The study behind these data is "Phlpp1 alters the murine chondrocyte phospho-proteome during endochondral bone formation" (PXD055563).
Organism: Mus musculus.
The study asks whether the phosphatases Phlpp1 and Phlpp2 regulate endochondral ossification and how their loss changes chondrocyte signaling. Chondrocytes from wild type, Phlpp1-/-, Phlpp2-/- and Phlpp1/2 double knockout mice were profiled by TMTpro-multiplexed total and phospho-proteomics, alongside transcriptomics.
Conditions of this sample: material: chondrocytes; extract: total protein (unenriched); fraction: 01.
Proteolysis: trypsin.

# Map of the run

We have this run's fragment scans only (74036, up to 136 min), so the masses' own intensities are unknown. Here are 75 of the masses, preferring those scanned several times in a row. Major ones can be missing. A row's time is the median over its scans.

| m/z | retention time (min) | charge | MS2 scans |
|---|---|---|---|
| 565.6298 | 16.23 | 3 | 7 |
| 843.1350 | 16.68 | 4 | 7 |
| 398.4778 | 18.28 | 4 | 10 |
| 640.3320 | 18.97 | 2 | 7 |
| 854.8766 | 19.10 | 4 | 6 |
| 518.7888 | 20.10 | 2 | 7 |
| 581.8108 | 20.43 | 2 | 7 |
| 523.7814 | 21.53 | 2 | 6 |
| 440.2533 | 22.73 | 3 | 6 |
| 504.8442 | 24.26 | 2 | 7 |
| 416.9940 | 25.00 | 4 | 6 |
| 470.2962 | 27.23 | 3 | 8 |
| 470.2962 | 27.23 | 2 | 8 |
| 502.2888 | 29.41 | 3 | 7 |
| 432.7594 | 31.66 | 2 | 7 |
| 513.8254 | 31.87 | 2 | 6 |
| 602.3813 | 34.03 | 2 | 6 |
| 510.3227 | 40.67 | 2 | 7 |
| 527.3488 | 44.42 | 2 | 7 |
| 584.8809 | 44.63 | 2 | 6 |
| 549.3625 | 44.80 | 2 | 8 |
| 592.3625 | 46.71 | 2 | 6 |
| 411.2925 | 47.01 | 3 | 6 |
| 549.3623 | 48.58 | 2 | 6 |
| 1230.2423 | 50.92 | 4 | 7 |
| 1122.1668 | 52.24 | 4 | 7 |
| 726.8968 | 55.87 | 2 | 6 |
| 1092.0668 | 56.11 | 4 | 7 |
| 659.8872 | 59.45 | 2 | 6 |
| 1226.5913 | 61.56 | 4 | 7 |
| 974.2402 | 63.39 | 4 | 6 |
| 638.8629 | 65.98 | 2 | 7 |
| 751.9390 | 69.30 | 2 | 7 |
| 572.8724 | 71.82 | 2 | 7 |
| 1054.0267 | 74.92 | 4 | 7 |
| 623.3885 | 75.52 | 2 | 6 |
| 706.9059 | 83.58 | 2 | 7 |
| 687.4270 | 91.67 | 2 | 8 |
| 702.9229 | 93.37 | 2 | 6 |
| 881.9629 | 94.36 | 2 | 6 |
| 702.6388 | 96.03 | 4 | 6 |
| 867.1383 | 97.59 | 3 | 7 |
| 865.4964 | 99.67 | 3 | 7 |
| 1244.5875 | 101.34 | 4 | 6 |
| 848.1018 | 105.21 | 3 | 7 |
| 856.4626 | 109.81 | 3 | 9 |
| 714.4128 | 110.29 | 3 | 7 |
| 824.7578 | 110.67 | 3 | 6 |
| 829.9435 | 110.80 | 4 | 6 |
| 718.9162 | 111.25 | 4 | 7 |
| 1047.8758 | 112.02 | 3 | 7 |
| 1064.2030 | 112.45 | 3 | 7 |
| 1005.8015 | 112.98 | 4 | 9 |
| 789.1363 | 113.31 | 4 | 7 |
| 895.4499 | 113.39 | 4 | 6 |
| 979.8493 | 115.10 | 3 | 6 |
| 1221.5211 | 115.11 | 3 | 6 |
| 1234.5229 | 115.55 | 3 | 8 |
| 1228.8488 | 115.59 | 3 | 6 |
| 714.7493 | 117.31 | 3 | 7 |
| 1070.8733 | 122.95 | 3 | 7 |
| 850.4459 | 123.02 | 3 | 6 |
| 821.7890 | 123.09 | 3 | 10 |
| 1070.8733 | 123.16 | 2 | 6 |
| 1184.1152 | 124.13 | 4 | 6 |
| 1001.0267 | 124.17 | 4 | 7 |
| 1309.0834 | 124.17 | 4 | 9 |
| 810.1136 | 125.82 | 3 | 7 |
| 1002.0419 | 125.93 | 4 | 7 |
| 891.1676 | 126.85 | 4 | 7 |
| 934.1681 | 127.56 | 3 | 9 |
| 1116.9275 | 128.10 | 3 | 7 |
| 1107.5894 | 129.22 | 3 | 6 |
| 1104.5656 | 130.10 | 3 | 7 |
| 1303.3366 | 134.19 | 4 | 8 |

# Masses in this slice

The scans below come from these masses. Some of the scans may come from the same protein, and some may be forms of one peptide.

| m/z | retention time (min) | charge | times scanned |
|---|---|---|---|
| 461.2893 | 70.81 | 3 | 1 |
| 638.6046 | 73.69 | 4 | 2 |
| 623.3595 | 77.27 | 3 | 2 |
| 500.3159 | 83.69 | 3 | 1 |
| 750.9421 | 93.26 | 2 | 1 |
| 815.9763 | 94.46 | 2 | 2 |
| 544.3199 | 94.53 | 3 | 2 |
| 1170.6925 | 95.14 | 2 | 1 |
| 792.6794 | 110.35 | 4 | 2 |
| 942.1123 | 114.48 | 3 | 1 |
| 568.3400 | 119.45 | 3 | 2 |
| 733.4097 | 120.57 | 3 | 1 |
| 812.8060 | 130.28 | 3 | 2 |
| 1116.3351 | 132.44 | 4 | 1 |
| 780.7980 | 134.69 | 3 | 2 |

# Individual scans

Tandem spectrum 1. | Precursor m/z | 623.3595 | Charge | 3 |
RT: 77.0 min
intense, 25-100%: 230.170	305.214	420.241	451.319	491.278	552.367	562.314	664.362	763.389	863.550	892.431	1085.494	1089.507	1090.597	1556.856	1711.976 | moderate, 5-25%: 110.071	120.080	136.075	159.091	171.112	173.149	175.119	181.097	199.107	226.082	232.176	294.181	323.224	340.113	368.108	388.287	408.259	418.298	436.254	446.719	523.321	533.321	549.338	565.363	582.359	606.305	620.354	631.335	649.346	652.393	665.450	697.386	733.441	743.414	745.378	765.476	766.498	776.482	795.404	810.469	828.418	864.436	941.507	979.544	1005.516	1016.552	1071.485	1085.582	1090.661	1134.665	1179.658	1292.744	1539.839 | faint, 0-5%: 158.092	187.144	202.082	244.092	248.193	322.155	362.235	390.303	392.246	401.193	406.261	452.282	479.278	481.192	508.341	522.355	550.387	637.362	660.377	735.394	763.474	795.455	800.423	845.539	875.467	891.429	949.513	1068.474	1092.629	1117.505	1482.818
Best candidate: (+304.21)-DAASNEIPTLTK(+304.21)
Confidence: 0.99
Other contenders: -
Protein: Reticulon-4 (Rtn4, Q99P72)
Ions assigned: intact tag 305.21; a1 392.25; b1 420.24; y9+++ 436.25; y1 451.32; b2 491.28; y2 552.37; b3 562.31; b4-H2O 631.34; b4 649.35; y3 665.45; a5 735.39; b5-H2O 745.38; b5 763.39; y4 766.50; y5-H2O 845.54; y5 863.55; a6 864.44; b6 892.43; b7 1005.52

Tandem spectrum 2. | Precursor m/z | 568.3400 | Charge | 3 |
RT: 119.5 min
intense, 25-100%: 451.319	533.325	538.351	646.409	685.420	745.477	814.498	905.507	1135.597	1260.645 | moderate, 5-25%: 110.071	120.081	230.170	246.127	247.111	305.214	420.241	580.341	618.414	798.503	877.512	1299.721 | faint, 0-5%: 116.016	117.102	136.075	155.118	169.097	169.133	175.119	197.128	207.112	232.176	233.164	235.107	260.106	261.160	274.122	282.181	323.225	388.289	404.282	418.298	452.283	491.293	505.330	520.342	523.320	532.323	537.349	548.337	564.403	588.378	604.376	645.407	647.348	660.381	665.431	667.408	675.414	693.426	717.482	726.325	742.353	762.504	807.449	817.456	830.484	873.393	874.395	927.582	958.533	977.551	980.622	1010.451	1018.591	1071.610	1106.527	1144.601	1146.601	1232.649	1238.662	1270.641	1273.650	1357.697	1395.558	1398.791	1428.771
Best candidate: (+304.21)-DLIVC(+57.02)LFSK(+304.21)
Confidence: 0.99
Other contenders: -
Protein: Unconventional myosin-Id (Myo1d, Q5SYD0)
Ions assigned: F immonium 120.08; int FS-CO 207.11; int LF-CO 233.16; int FS 235.11; int C(+57.02)L-CO 246.13; int VC(+57.02) 260.11; int LF 261.16; int C(+57.02)L 274.12; intact tag 305.21; b1 420.24; y1 451.32; a2 505.33; y2-H2O 520.34; b2 533.33; y2 538.35; a3 618.41; b3 646.41; y3-H2O 667.41; y3 685.42; a4 717.48; b4 745.48; y4 798.50; a5 877.51; b5 905.51; y5 958.53; b6 1018.59

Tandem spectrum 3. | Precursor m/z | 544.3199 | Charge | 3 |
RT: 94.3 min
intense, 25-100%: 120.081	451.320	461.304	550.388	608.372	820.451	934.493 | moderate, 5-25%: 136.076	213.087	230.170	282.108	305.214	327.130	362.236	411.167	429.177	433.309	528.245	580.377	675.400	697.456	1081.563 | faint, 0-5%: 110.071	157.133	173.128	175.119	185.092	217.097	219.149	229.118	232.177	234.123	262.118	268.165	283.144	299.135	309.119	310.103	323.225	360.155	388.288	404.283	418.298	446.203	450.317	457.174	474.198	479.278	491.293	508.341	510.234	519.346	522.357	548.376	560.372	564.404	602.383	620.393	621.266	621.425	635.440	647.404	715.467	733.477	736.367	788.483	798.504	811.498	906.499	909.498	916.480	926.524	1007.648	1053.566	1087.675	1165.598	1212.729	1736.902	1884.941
Best candidate: (+304.21)-GVFPDNFVK(+304.21)
Confidence: 0.99
Other contenders: -
Protein: SH3 domain-containing kinase-binding protein 1 (Sh3kbp1, Q8R550)
Ions assigned: F immonium 120.08; int PD-CO 185.09; int PD 213.09; int NF-CO 234.12; int NF 262.12; intact tag 305.21; int PDN 327.13; int FPD 360.16; b1 362.24; a2 433.31; y1 451.32; b2 461.30; int FPDN 474.20; y2 550.39; a3 580.38; b3 608.37; y3 697.46; y4 811.50; b5 820.45; a6 906.50; y5-NH3 909.50; b6-H2O 916.48; y5 926.52; b6 934.49; a7 1053.57; b7 1081.56

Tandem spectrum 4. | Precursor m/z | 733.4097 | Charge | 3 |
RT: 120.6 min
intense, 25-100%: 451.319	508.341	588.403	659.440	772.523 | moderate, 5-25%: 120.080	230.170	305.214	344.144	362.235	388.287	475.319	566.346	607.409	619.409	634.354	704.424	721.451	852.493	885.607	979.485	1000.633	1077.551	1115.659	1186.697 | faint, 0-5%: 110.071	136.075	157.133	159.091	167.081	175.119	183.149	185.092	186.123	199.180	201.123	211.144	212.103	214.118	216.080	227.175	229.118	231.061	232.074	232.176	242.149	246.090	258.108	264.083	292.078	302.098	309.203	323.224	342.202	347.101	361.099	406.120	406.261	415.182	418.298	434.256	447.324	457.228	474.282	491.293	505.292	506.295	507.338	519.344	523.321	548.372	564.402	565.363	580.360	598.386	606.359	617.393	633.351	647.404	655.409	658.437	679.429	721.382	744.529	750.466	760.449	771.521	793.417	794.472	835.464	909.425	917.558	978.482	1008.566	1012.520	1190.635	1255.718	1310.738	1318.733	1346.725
Best candidate: (+304.21)-GIIAILDDAC(+57.02)MNVGK(+304.21)
Confidence: 0.99
Other contenders: -
Protein: Unconventional myosin-Id (Myo1d, Q5SYD0)
Ions assigned: int NV-CO 186.12; int II-CO 199.18; int LD-CO 201.12; int NV 214.12; int II 227.18; int LD 229.12; int DD 231.06; int AC(+57.02) 232.07; int MN 246.09; int C(+57.02)M-CO 264.08; int C(+57.02)M 292.08; int DDA 302.10; intact tag 305.21; int ILD 342.20; int LDD 344.14; int DAC(+57.02) 347.10; b1 362.24; int C(+57.02)MN 406.12; int LDDA 415.18; a2 447.32; y1 451.32; int ILDD 457.23; b2 475.32; y2 508.34; b3 588.40; y3 607.41; b4 659.44; y4-NH3 704.42; y4 721.45; a5 744.53; b5 772.52; y5-NH3 835.46; y5 852.49; b6 885.61; b7 1000.63; y6 1012.52; b8 1115.66; b9 1186.70; a10 1318.73; b10 1346.73
Likely co-fragmented peptide: (+304.21)-WETAEGVLQEALDK(+304.21), charge 3, m/z 733.07; its peaks: y2 566.35; y3 679.43; b3 721.38; y4 750.47; b6 978.48; b7 1077.55; b8 1190.64

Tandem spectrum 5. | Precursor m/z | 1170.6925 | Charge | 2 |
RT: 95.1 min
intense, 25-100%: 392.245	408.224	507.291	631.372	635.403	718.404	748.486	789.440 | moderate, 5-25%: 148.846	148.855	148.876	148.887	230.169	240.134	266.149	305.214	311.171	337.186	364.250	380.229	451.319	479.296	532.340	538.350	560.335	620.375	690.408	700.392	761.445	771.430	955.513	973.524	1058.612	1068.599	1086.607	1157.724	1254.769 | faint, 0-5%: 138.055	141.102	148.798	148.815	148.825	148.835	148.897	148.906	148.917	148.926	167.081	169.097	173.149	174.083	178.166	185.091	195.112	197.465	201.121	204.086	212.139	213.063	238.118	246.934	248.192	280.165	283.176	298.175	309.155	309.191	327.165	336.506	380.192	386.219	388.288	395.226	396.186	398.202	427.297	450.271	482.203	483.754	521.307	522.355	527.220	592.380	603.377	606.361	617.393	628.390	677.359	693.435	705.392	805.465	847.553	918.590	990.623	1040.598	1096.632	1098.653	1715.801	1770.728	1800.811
Best candidate: (+304.21)-SPAASAPSLPPAAAVLPSK(+304.21)
Confidence: 0.99
Other contenders: -
Protein: Reticulon-4 (Rtn4, Q99P72)
Ions assigned: int PA-CO 141.10; int PS-H2O 167.08; int PA 169.10; int PS 185.09; int PP 195.11; int SL 201.12; int PAA 240.13; int PPA 266.15; int PSL-H2O 280.17; int PSL 298.18; intact tag 305.21; int PAAA 311.17; int PAAS 327.17; int PPAA 337.19; a1 364.25; b1 392.25; int PSLP 395.23; int PAASA 398.20; int PPAAA 408.22; y1 451.32; int PPAAAV 507.29; a3 532.34; y2 538.35; b3 560.34; a4 603.38; y3-H2O 617.39; b4 631.37; y3 635.40; a5 690.41; b5-H2O 700.39; b5 718.40; y4 748.49; a6 761.45; b6-H2O 771.43; b6 789.44; y5 847.55; y6 918.59; b8-H2O 955.51; b8 973.52; a9 1058.61; b9-H2O 1068.60; b9 1086.61; y9 1157.72; y10 1254.77

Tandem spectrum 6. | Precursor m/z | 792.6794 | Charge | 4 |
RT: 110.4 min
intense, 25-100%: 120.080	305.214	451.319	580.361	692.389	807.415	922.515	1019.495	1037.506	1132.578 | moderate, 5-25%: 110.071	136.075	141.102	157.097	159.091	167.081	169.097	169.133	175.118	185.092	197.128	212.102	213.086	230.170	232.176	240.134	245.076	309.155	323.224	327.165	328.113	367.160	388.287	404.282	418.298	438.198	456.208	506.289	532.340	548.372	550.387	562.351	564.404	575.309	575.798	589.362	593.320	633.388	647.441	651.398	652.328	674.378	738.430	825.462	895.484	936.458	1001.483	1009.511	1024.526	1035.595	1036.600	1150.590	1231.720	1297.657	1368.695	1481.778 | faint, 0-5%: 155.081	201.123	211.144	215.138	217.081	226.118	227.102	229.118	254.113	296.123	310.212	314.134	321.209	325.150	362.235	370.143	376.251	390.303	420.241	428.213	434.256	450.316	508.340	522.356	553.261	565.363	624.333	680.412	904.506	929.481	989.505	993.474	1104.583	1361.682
Best candidate: (+304.21)-GSGSVDETLFALPAASEPVIPSSAEK(+304.21)
Confidence: 0.99
Other contenders: -
Protein: Reticulon-4 (Rtn4, Q99P72)
Ions assigned: F immonium 120.08; int PA-CO 141.10; int PS-CO 157.10; int PS-H2O 167.08; int PA 169.10; int PV-CO 169.13; int PS 185.09; int PV 197.13; int LP 211.14; int TL 215.14; int SE 217.08; int EP 227.10; int PAA 240.13; int DE 245.08; int SEP-H2O 296.12; intact tag 305.21; int PVI 310.21; int SEP 314.13; int PAAS 327.17; b1 362.24; y1 451.32; int PAASE 456.21; b3 506.29; int PAASEP 553.26; y2-H2O 562.35; b4-H2O 575.31; y2 580.36; b4 593.32; y3-H2O 633.39; y3 651.40; b5-H2O 674.38; b5 692.39; y4 738.43; b6 807.42; y5 825.46; y6-H2O 904.51; y6 922.52; b7 936.46; a8 1009.51; b8-H2O 1019.50; y7 1035.60; y7 isotope 1036.60; b8 1037.51; b9-H2O 1132.58; b9 1150.59; y9 1231.72; b10 1297.66; b11 1368.70; b12 1481.78

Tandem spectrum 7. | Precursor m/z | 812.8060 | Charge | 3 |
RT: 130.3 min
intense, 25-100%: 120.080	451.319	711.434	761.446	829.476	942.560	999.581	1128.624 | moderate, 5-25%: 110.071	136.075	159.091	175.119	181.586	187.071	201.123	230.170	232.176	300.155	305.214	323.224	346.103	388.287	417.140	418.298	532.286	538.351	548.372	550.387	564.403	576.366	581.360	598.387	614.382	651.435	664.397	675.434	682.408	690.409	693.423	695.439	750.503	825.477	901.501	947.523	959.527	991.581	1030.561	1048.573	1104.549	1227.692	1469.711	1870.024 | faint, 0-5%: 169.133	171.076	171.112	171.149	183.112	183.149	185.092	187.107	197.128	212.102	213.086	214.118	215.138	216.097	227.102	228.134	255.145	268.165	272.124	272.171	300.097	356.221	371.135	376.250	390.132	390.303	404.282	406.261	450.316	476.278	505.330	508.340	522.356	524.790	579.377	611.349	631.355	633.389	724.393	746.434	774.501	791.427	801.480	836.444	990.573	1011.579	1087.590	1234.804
Best candidate: (+304.21)-IYTFIGEVVVSVNPYK(+304.21)
Confidence: 0.99
Other contenders: -
Protein: Unconventional myosin-Id (Myo1d, Q5SYD0)
Ions assigned: F immonium 120.08; Y immonium 136.08; int IG 171.11; int GE 187.07; int VS 187.11; int NP 212.10; int VN 214.12; int IGE 300.16; intact tag 305.21; y3++ 356.22; a1 390.30; b1 418.30; y1 451.32; b2 581.36; y2 614.38; b3-H2O 664.40; b3 682.41; y3-H2O 693.42; y3 711.43; a4 801.48; y4 825.48; b4 829.48; b5 942.56; b6 999.58; y6 1011.58; b7 1128.62; b8 1227.69

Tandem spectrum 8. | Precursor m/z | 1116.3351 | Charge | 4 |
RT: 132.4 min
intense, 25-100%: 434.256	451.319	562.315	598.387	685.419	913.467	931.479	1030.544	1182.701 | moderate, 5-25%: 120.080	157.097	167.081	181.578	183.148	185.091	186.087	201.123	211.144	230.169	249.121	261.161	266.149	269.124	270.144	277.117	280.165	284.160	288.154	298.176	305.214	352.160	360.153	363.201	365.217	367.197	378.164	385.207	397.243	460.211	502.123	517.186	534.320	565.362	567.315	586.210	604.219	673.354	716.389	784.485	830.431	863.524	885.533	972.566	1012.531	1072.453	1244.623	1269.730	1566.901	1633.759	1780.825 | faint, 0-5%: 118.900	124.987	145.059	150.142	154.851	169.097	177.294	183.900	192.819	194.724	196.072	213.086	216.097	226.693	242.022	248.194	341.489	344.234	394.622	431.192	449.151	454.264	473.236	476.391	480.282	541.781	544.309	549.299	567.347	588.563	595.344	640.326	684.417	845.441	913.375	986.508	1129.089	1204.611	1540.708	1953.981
Best candidate: (+304.21)-EQPGNTVSSGQEDFPSVLFETAASLPSLSPLSTVSFK(+304.21)
Confidence: 0.99
Other contenders: -
Protein: Reticulon-4 (Rtn4, Q99P72)
Ions assigned: F immonium 120.08; int SG 145.06; int PS-CO 157.10; int PS-H2O 167.08; int LP-CO 183.15; int PS 185.09; int GQ 186.09; int TV 201.12; int LP 211.14; int NT 216.10; int FE-CO 249.12; int LF 261.16; int PSV-H2O 266.15; int PGN 269.12; int TVS-H2O 270.14; int FE 277.12; int SLP-H2O 280.17; int PSV 284.16; int TVS 288.15; int SLP 298.18; intact tag 305.21; int DFP 360.15; int FET 378.16; int SLPS 385.21; int PSVL 397.24; b1 434.26; y1 451.32; a2 534.32; b2-H2O 544.31; b2 562.32; int PSLSPL 595.34; y2 598.39; int PSVLFE 673.35; y3 685.42; b4 716.39; y4 784.49; b5 830.43; y5 885.53; b6-H2O 913.47; b6 931.48; y6 972.57; b7-H2O 1012.53; b7 1030.54; y8 1182.70; b9 1204.61; y9 1269.73; y12 1566.90; b13 1633.76; b14 1780.83

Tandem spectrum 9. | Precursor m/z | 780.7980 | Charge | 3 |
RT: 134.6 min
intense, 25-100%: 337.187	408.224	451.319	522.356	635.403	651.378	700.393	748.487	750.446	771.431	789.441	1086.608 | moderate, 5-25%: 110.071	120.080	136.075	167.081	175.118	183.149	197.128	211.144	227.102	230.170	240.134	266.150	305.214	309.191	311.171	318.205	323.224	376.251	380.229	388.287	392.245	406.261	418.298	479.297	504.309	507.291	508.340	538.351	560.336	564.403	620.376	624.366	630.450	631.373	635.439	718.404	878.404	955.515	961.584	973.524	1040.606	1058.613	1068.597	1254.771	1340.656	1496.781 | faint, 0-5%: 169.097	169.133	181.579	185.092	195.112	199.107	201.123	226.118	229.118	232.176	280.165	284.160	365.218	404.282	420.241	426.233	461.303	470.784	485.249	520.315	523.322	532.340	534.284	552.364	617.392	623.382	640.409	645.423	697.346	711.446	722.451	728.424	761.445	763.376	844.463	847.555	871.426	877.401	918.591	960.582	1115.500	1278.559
The same neutral mass as scan 5, at another charge, but 39 min later. The peaks in common include scan 5's b9, y1, y2, y3, y4, y5, y6 and y10.
Best candidate: (+304.21)-SPAASAPSLPPAAAVLPSK(+304.21)
Confidence: 0.99
Other contenders: -
Protein: Reticulon-4 (Rtn4, Q99P72)
Ions assigned: int PS-H2O 167.08; int PA 169.10; int LP-CO 183.15; int PS 185.09; int PP 195.11; int SL 201.12; int LP 211.14; int PAA 240.13; int PPA 266.15; intact tag 305.21; int PAAA 311.17; y3++ 318.21; int PPAA 337.19; b1 392.25; int PPAAA 408.22; y1 451.32; a2 461.30; int PPAAAV 507.29; int PAAAVL 523.32; a3 532.34; y2 538.35; b3 560.34; y3-H2O 617.39; b4 631.37; y3 635.40; b5-H2O 700.39; b5 718.40; y4 748.49; a6 761.45; b6-H2O 771.43; b6 789.44; y5 847.56; y6 918.59; b8-H2O 955.52; b8 973.52; a9 1058.61; b9-H2O 1068.60; b9 1086.61; y10 1254.77

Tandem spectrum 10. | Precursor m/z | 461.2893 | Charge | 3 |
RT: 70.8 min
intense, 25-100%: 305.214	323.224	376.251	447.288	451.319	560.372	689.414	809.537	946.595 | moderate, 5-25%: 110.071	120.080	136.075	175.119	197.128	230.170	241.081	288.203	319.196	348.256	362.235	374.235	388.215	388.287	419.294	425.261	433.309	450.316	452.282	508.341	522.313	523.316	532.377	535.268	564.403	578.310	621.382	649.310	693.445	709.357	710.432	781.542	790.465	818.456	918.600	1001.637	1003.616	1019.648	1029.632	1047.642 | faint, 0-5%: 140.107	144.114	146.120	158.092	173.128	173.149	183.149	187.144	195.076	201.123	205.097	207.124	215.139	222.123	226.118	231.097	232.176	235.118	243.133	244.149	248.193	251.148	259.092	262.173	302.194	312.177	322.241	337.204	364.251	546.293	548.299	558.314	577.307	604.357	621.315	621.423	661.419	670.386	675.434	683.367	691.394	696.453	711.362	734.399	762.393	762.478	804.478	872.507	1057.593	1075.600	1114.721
Best candidate: (+304.21)-AAIEELK(+304.21)
Confidence: 0.70
Other contenders: (+304.21)-AAIEEIK(+304.21) (0.30)
Mass alone cannot separate the I and L versions.
Protein: SH3 domain-containing kinase-binding protein 1 (Sh3kbp1, Q8R550) (or a close relative)
Ions assigned (first sequence): intact tag 305.21; a1 348.26; b1 376.25; a2 419.29; y1-H2O 433.31; b2 447.29; y1 451.32; a3 532.38; b3 560.37; y2 564.40; a4 661.42; y3-H2O 675.43; b4 689.41; y3 693.45; a5 790.47; y4-H2O 804.48; b5 818.46

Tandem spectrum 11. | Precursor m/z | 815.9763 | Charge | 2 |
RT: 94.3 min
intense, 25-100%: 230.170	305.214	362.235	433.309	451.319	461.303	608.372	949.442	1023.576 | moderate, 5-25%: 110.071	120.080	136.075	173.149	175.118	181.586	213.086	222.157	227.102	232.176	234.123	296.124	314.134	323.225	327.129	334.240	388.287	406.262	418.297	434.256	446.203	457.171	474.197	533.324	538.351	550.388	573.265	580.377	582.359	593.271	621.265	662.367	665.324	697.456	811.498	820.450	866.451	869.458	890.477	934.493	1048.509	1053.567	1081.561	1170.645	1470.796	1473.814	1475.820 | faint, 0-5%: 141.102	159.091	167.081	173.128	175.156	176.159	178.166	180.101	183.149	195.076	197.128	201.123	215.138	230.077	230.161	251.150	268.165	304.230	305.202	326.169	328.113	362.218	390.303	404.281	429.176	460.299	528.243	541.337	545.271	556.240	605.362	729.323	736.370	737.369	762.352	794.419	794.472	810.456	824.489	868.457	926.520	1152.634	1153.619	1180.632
Same neutral mass as scan 3, in a different charge state and at about the same time. Shared peaks include scan 3's b5, b6, b7, y1, y2, y3, y4 and y5.
Best candidate: (+304.21)-GVFPDNFVK(+304.21)
Confidence: 0.99
Other contenders: -
Protein: SH3 domain-containing kinase-binding protein 1 (Sh3kbp1, Q8R550)
Ions assigned: F immonium 120.08; int PD 213.09; int DN 230.08; intact tag 305.21; int PDN 327.13; a1 334.24; b1 362.24; a2 433.31; y1 451.32; b2 461.30; int FPDN 474.20; y2 550.39; int PDNFV 573.27; a3 580.38; b3 608.37; y3 697.46; y4-NH3 794.47; y4 811.50; b5 820.45; y5 926.52; b6 934.49; y6 1023.58; a7 1053.57; b7 1081.56; y7-H2O 1152.63; y7-NH3 1153.62; y7 1170.65; b8 1180.63

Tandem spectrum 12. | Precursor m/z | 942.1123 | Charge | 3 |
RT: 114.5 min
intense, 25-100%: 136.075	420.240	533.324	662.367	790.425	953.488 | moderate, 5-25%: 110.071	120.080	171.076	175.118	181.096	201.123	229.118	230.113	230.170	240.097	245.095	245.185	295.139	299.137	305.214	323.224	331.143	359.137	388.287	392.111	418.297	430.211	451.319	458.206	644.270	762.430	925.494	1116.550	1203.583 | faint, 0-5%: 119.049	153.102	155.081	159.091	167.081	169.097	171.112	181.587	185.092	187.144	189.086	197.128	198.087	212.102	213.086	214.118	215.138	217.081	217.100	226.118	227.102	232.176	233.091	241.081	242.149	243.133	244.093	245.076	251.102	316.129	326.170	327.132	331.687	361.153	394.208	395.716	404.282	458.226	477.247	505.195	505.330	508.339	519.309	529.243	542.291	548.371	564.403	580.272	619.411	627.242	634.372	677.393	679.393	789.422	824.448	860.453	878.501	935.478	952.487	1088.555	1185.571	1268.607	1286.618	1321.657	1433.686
Best candidate: (+304.21)-DIEQYYSTQIDEM(+15.99)PM(+15.99)NVADLI
Confidence: 0.90
Other contenders: -
Protein: Eukaryotic initiation factor 4A-III (Eif4a3, Q91VC3)
Ions assigned: Y immonium 136.08; int ST-H2O 171.08; int VA 171.11; int ST 189.09; int ID-CO 201.12; int TQ-H2O 212.10; int NV 214.12; int IE-CO 215.14; int DE-CO 217.08; int M(+15.99)P-CO 217.10; int ID 229.12; int TQ 230.11; int YS-H2O 233.09; int QI 242.15; int IE 243.13; int DE 245.08; int M(+15.99)P 245.10; y2 245.19; int YS 251.10; int YY-CO 299.14; intact tag 305.21; int YY 327.13; int PM(+15.99)N 359.14; int M(+15.99)NV 361.15; int DEM(+15.99) 392.11; b1 420.24; int PM(+15.99)NV 458.21; int TQID 458.23; int IDEM(+15.99) 505.20; a2 505.33; int PM(+15.99)NVA 529.24; b2 533.32; a3 634.37; int PM(+15.99)NVAD 644.27; b3 662.37; a4 762.43; b4 790.43; y8-CH4SO 824.45; a5 925.49; b5-H2O 935.48; b5 953.49; a6 1088.56; b6 1116.55; b7-H2O 1185.57; b7 1203.58; b8-H2O 1286.62

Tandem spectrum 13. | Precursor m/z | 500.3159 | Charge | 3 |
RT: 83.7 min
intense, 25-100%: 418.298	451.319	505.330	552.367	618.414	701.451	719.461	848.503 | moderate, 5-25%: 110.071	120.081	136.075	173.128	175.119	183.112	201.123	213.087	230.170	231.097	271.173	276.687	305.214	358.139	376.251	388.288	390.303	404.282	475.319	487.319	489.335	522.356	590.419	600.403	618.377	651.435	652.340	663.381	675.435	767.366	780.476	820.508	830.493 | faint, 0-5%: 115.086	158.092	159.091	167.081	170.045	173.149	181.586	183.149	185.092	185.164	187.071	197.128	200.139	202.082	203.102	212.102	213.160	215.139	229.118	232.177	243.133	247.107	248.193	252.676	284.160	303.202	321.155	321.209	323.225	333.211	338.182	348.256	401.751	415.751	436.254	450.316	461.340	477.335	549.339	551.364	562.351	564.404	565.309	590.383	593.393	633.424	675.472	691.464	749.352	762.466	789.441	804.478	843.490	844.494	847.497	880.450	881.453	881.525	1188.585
Best candidate: (+304.21)-LSITEVTK(+304.21)
Confidence: 0.99
Other contenders: -
Protein: Unconventional myosin-Id (Myo1d, Q5SYD0)
Ions assigned: int SI-CO 173.13; int SI-H2O 183.11; int IT-H2O 197.13; int SI 201.12; int TE-CO 203.10; int TE-H2O 213.09; int IT 215.14; int EV 229.12; int TE 231.10; y2++ 276.69; intact tag 305.21; a1 390.30; b1 418.30; y1 451.32; a2 477.34; b2-H2O 487.32; b2 505.33; y2 552.37; a3 590.42; b3-H2O 600.40; b3 618.41; y3-H2O 633.42; y3 651.44; a4 691.46; b4-H2O 701.45; b4 719.46; y4-H2O 762.47; y4 780.48; a5 820.51; b5-H2O 830.49; b5 848.50; y5 881.53

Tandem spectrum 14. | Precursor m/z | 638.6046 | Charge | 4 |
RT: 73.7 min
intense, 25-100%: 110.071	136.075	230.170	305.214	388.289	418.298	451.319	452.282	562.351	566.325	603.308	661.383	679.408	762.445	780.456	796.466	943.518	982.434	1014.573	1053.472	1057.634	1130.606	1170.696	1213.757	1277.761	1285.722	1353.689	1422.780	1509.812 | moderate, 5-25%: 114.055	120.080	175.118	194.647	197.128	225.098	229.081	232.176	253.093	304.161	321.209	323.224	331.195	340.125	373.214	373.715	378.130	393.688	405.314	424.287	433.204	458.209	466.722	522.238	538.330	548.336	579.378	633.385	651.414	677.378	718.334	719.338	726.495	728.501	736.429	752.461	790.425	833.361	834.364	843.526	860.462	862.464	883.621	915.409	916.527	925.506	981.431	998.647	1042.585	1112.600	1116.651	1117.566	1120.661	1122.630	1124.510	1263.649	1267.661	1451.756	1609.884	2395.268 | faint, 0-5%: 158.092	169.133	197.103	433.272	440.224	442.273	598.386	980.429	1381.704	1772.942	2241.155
Best candidate: (+304.21)-FNLTYVSHDGDDK(+304.21)K(+304.21)
Confidence: 0.99
Other contenders: -
Protein: Threonine--tRNA ligase 1, cytoplasmic (Tars1, Q9D0R2)
Ions assigned: H immonium 110.07; F immonium 120.08; Y immonium 136.08; intact tag 305.21; int SHD 340.13; a1 424.29; y1 451.32; b1 452.28; a2 538.33; y4-H2O++ 548.34; b2 566.33; a3 651.41; b3 679.41; a4 752.46; b4-H2O 762.45; b4 780.46; y2 883.62; b5-H2O 925.51; b5 943.52; y3 998.65; b6 1042.59; b7-NH3 1112.60; y5 1170.70; y6 1285.72; b9 1381.70; y7 1422.78; y8 1509.81

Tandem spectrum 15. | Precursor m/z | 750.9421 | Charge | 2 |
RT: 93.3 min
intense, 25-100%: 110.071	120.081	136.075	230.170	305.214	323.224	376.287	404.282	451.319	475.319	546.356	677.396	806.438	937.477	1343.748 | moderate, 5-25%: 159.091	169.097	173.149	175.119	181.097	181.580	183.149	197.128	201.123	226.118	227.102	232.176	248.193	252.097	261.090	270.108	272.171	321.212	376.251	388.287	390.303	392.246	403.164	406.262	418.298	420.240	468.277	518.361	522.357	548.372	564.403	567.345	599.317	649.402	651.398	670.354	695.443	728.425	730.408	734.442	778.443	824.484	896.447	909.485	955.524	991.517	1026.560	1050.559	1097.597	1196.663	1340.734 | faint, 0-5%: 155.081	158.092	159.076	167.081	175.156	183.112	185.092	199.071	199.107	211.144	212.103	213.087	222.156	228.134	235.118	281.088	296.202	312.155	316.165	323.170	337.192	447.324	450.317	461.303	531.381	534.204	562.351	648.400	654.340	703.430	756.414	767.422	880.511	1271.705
Best candidate: (+304.21)-VAAMEMLK(+304.21)
Confidence: 0.99
Other contenders: -
Protein: Unconventional myosin-Id (Myo1d, Q5SYD0)
Ions assigned: intact tag 305.21; a1 376.29; int AAME 403.16; b1 404.28; a2 447.32; y1 451.32; b2 475.32; a3 518.36; b3 546.36; y2 564.40; a4 649.40; b4 677.40; y3 695.44; a5 778.44; b5 806.44; y4 824.48; a6 909.49; b6 937.48; y5 955.52; y6 1026.56; b7 1050.56; y7 1097.60

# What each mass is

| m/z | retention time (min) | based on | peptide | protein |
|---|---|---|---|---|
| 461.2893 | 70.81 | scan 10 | (+304.21)-AAIEELK(+304.21) (I or L uncertain) | Sh3kbp1 (or a close relative) |
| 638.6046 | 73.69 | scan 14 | (+304.21)-FNLTYVSHDGDDK(+304.21)K(+304.21) | Tars1 |
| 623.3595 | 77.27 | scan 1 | (+304.21)-DAASNEIPTLTK(+304.21) | Rtn4 |
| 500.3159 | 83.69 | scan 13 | (+304.21)-LSITEVTK(+304.21) | Myo1d |
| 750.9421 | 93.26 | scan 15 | (+304.21)-VAAMEMLK(+304.21) | Myo1d |
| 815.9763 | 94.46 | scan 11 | (+304.21)-GVFPDNFVK(+304.21) | Sh3kbp1 |
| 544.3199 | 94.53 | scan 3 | (+304.21)-GVFPDNFVK(+304.21) | Sh3kbp1 |
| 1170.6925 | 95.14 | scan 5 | (+304.21)-SPAASAPSLPPAAAVLPSK(+304.21) | Rtn4 |
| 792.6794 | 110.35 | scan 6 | (+304.21)-GSGSVDETLFALPAASEPVIPSSAEK(+304.21) | Rtn4 |
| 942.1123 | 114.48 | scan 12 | (+304.21)-DIEQYYSTQIDEM(+15.99)PM(+15.99)NVADLI | Eif4a3 |
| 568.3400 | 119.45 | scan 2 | (+304.21)-DLIVC(+57.02)LFSK(+304.21) | Myo1d |
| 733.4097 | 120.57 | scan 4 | (+304.21)-GIIAILDDAC(+57.02)MNVGK(+304.21) | Myo1d |
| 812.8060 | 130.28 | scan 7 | (+304.21)-IYTFIGEVVVSVNPYK(+304.21) | Myo1d |
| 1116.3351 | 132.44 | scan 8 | (+304.21)-EQPGNTVSSGQEDFPSVLFETAASLPSLSPLSTVSFK(+304.21) | Rtn4 |
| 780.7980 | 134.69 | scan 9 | (+304.21)-SPAASAPSLPPAAAVLPSK(+304.21) | Rtn4 |

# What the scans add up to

- Scans 1, 5, 6, 8 and 9: 4 peptides of Reticulon-4 (Rtn4, Q99P72). These scans cover residues 109-127, 164-189, 195-231 and 789-800 of its 1162 residues.
- Scans 2, 4, 7, 13 and 15: 5 peptides of Unconventional myosin-Id (Myo1d, Q5SYD0). These scans cover residues 38-53, 451-465, 552-559, 804-811 and 926-934 of its 1006 residues.
- Scans 3, 10 and 11: 2 peptides of SH3 domain-containing kinase-binding protein 1 (Sh3kbp1, Q8R550). These scans cover residues 360-368 and 651-657 of its 709 residues. 1 of the peptides could also come from a close relative.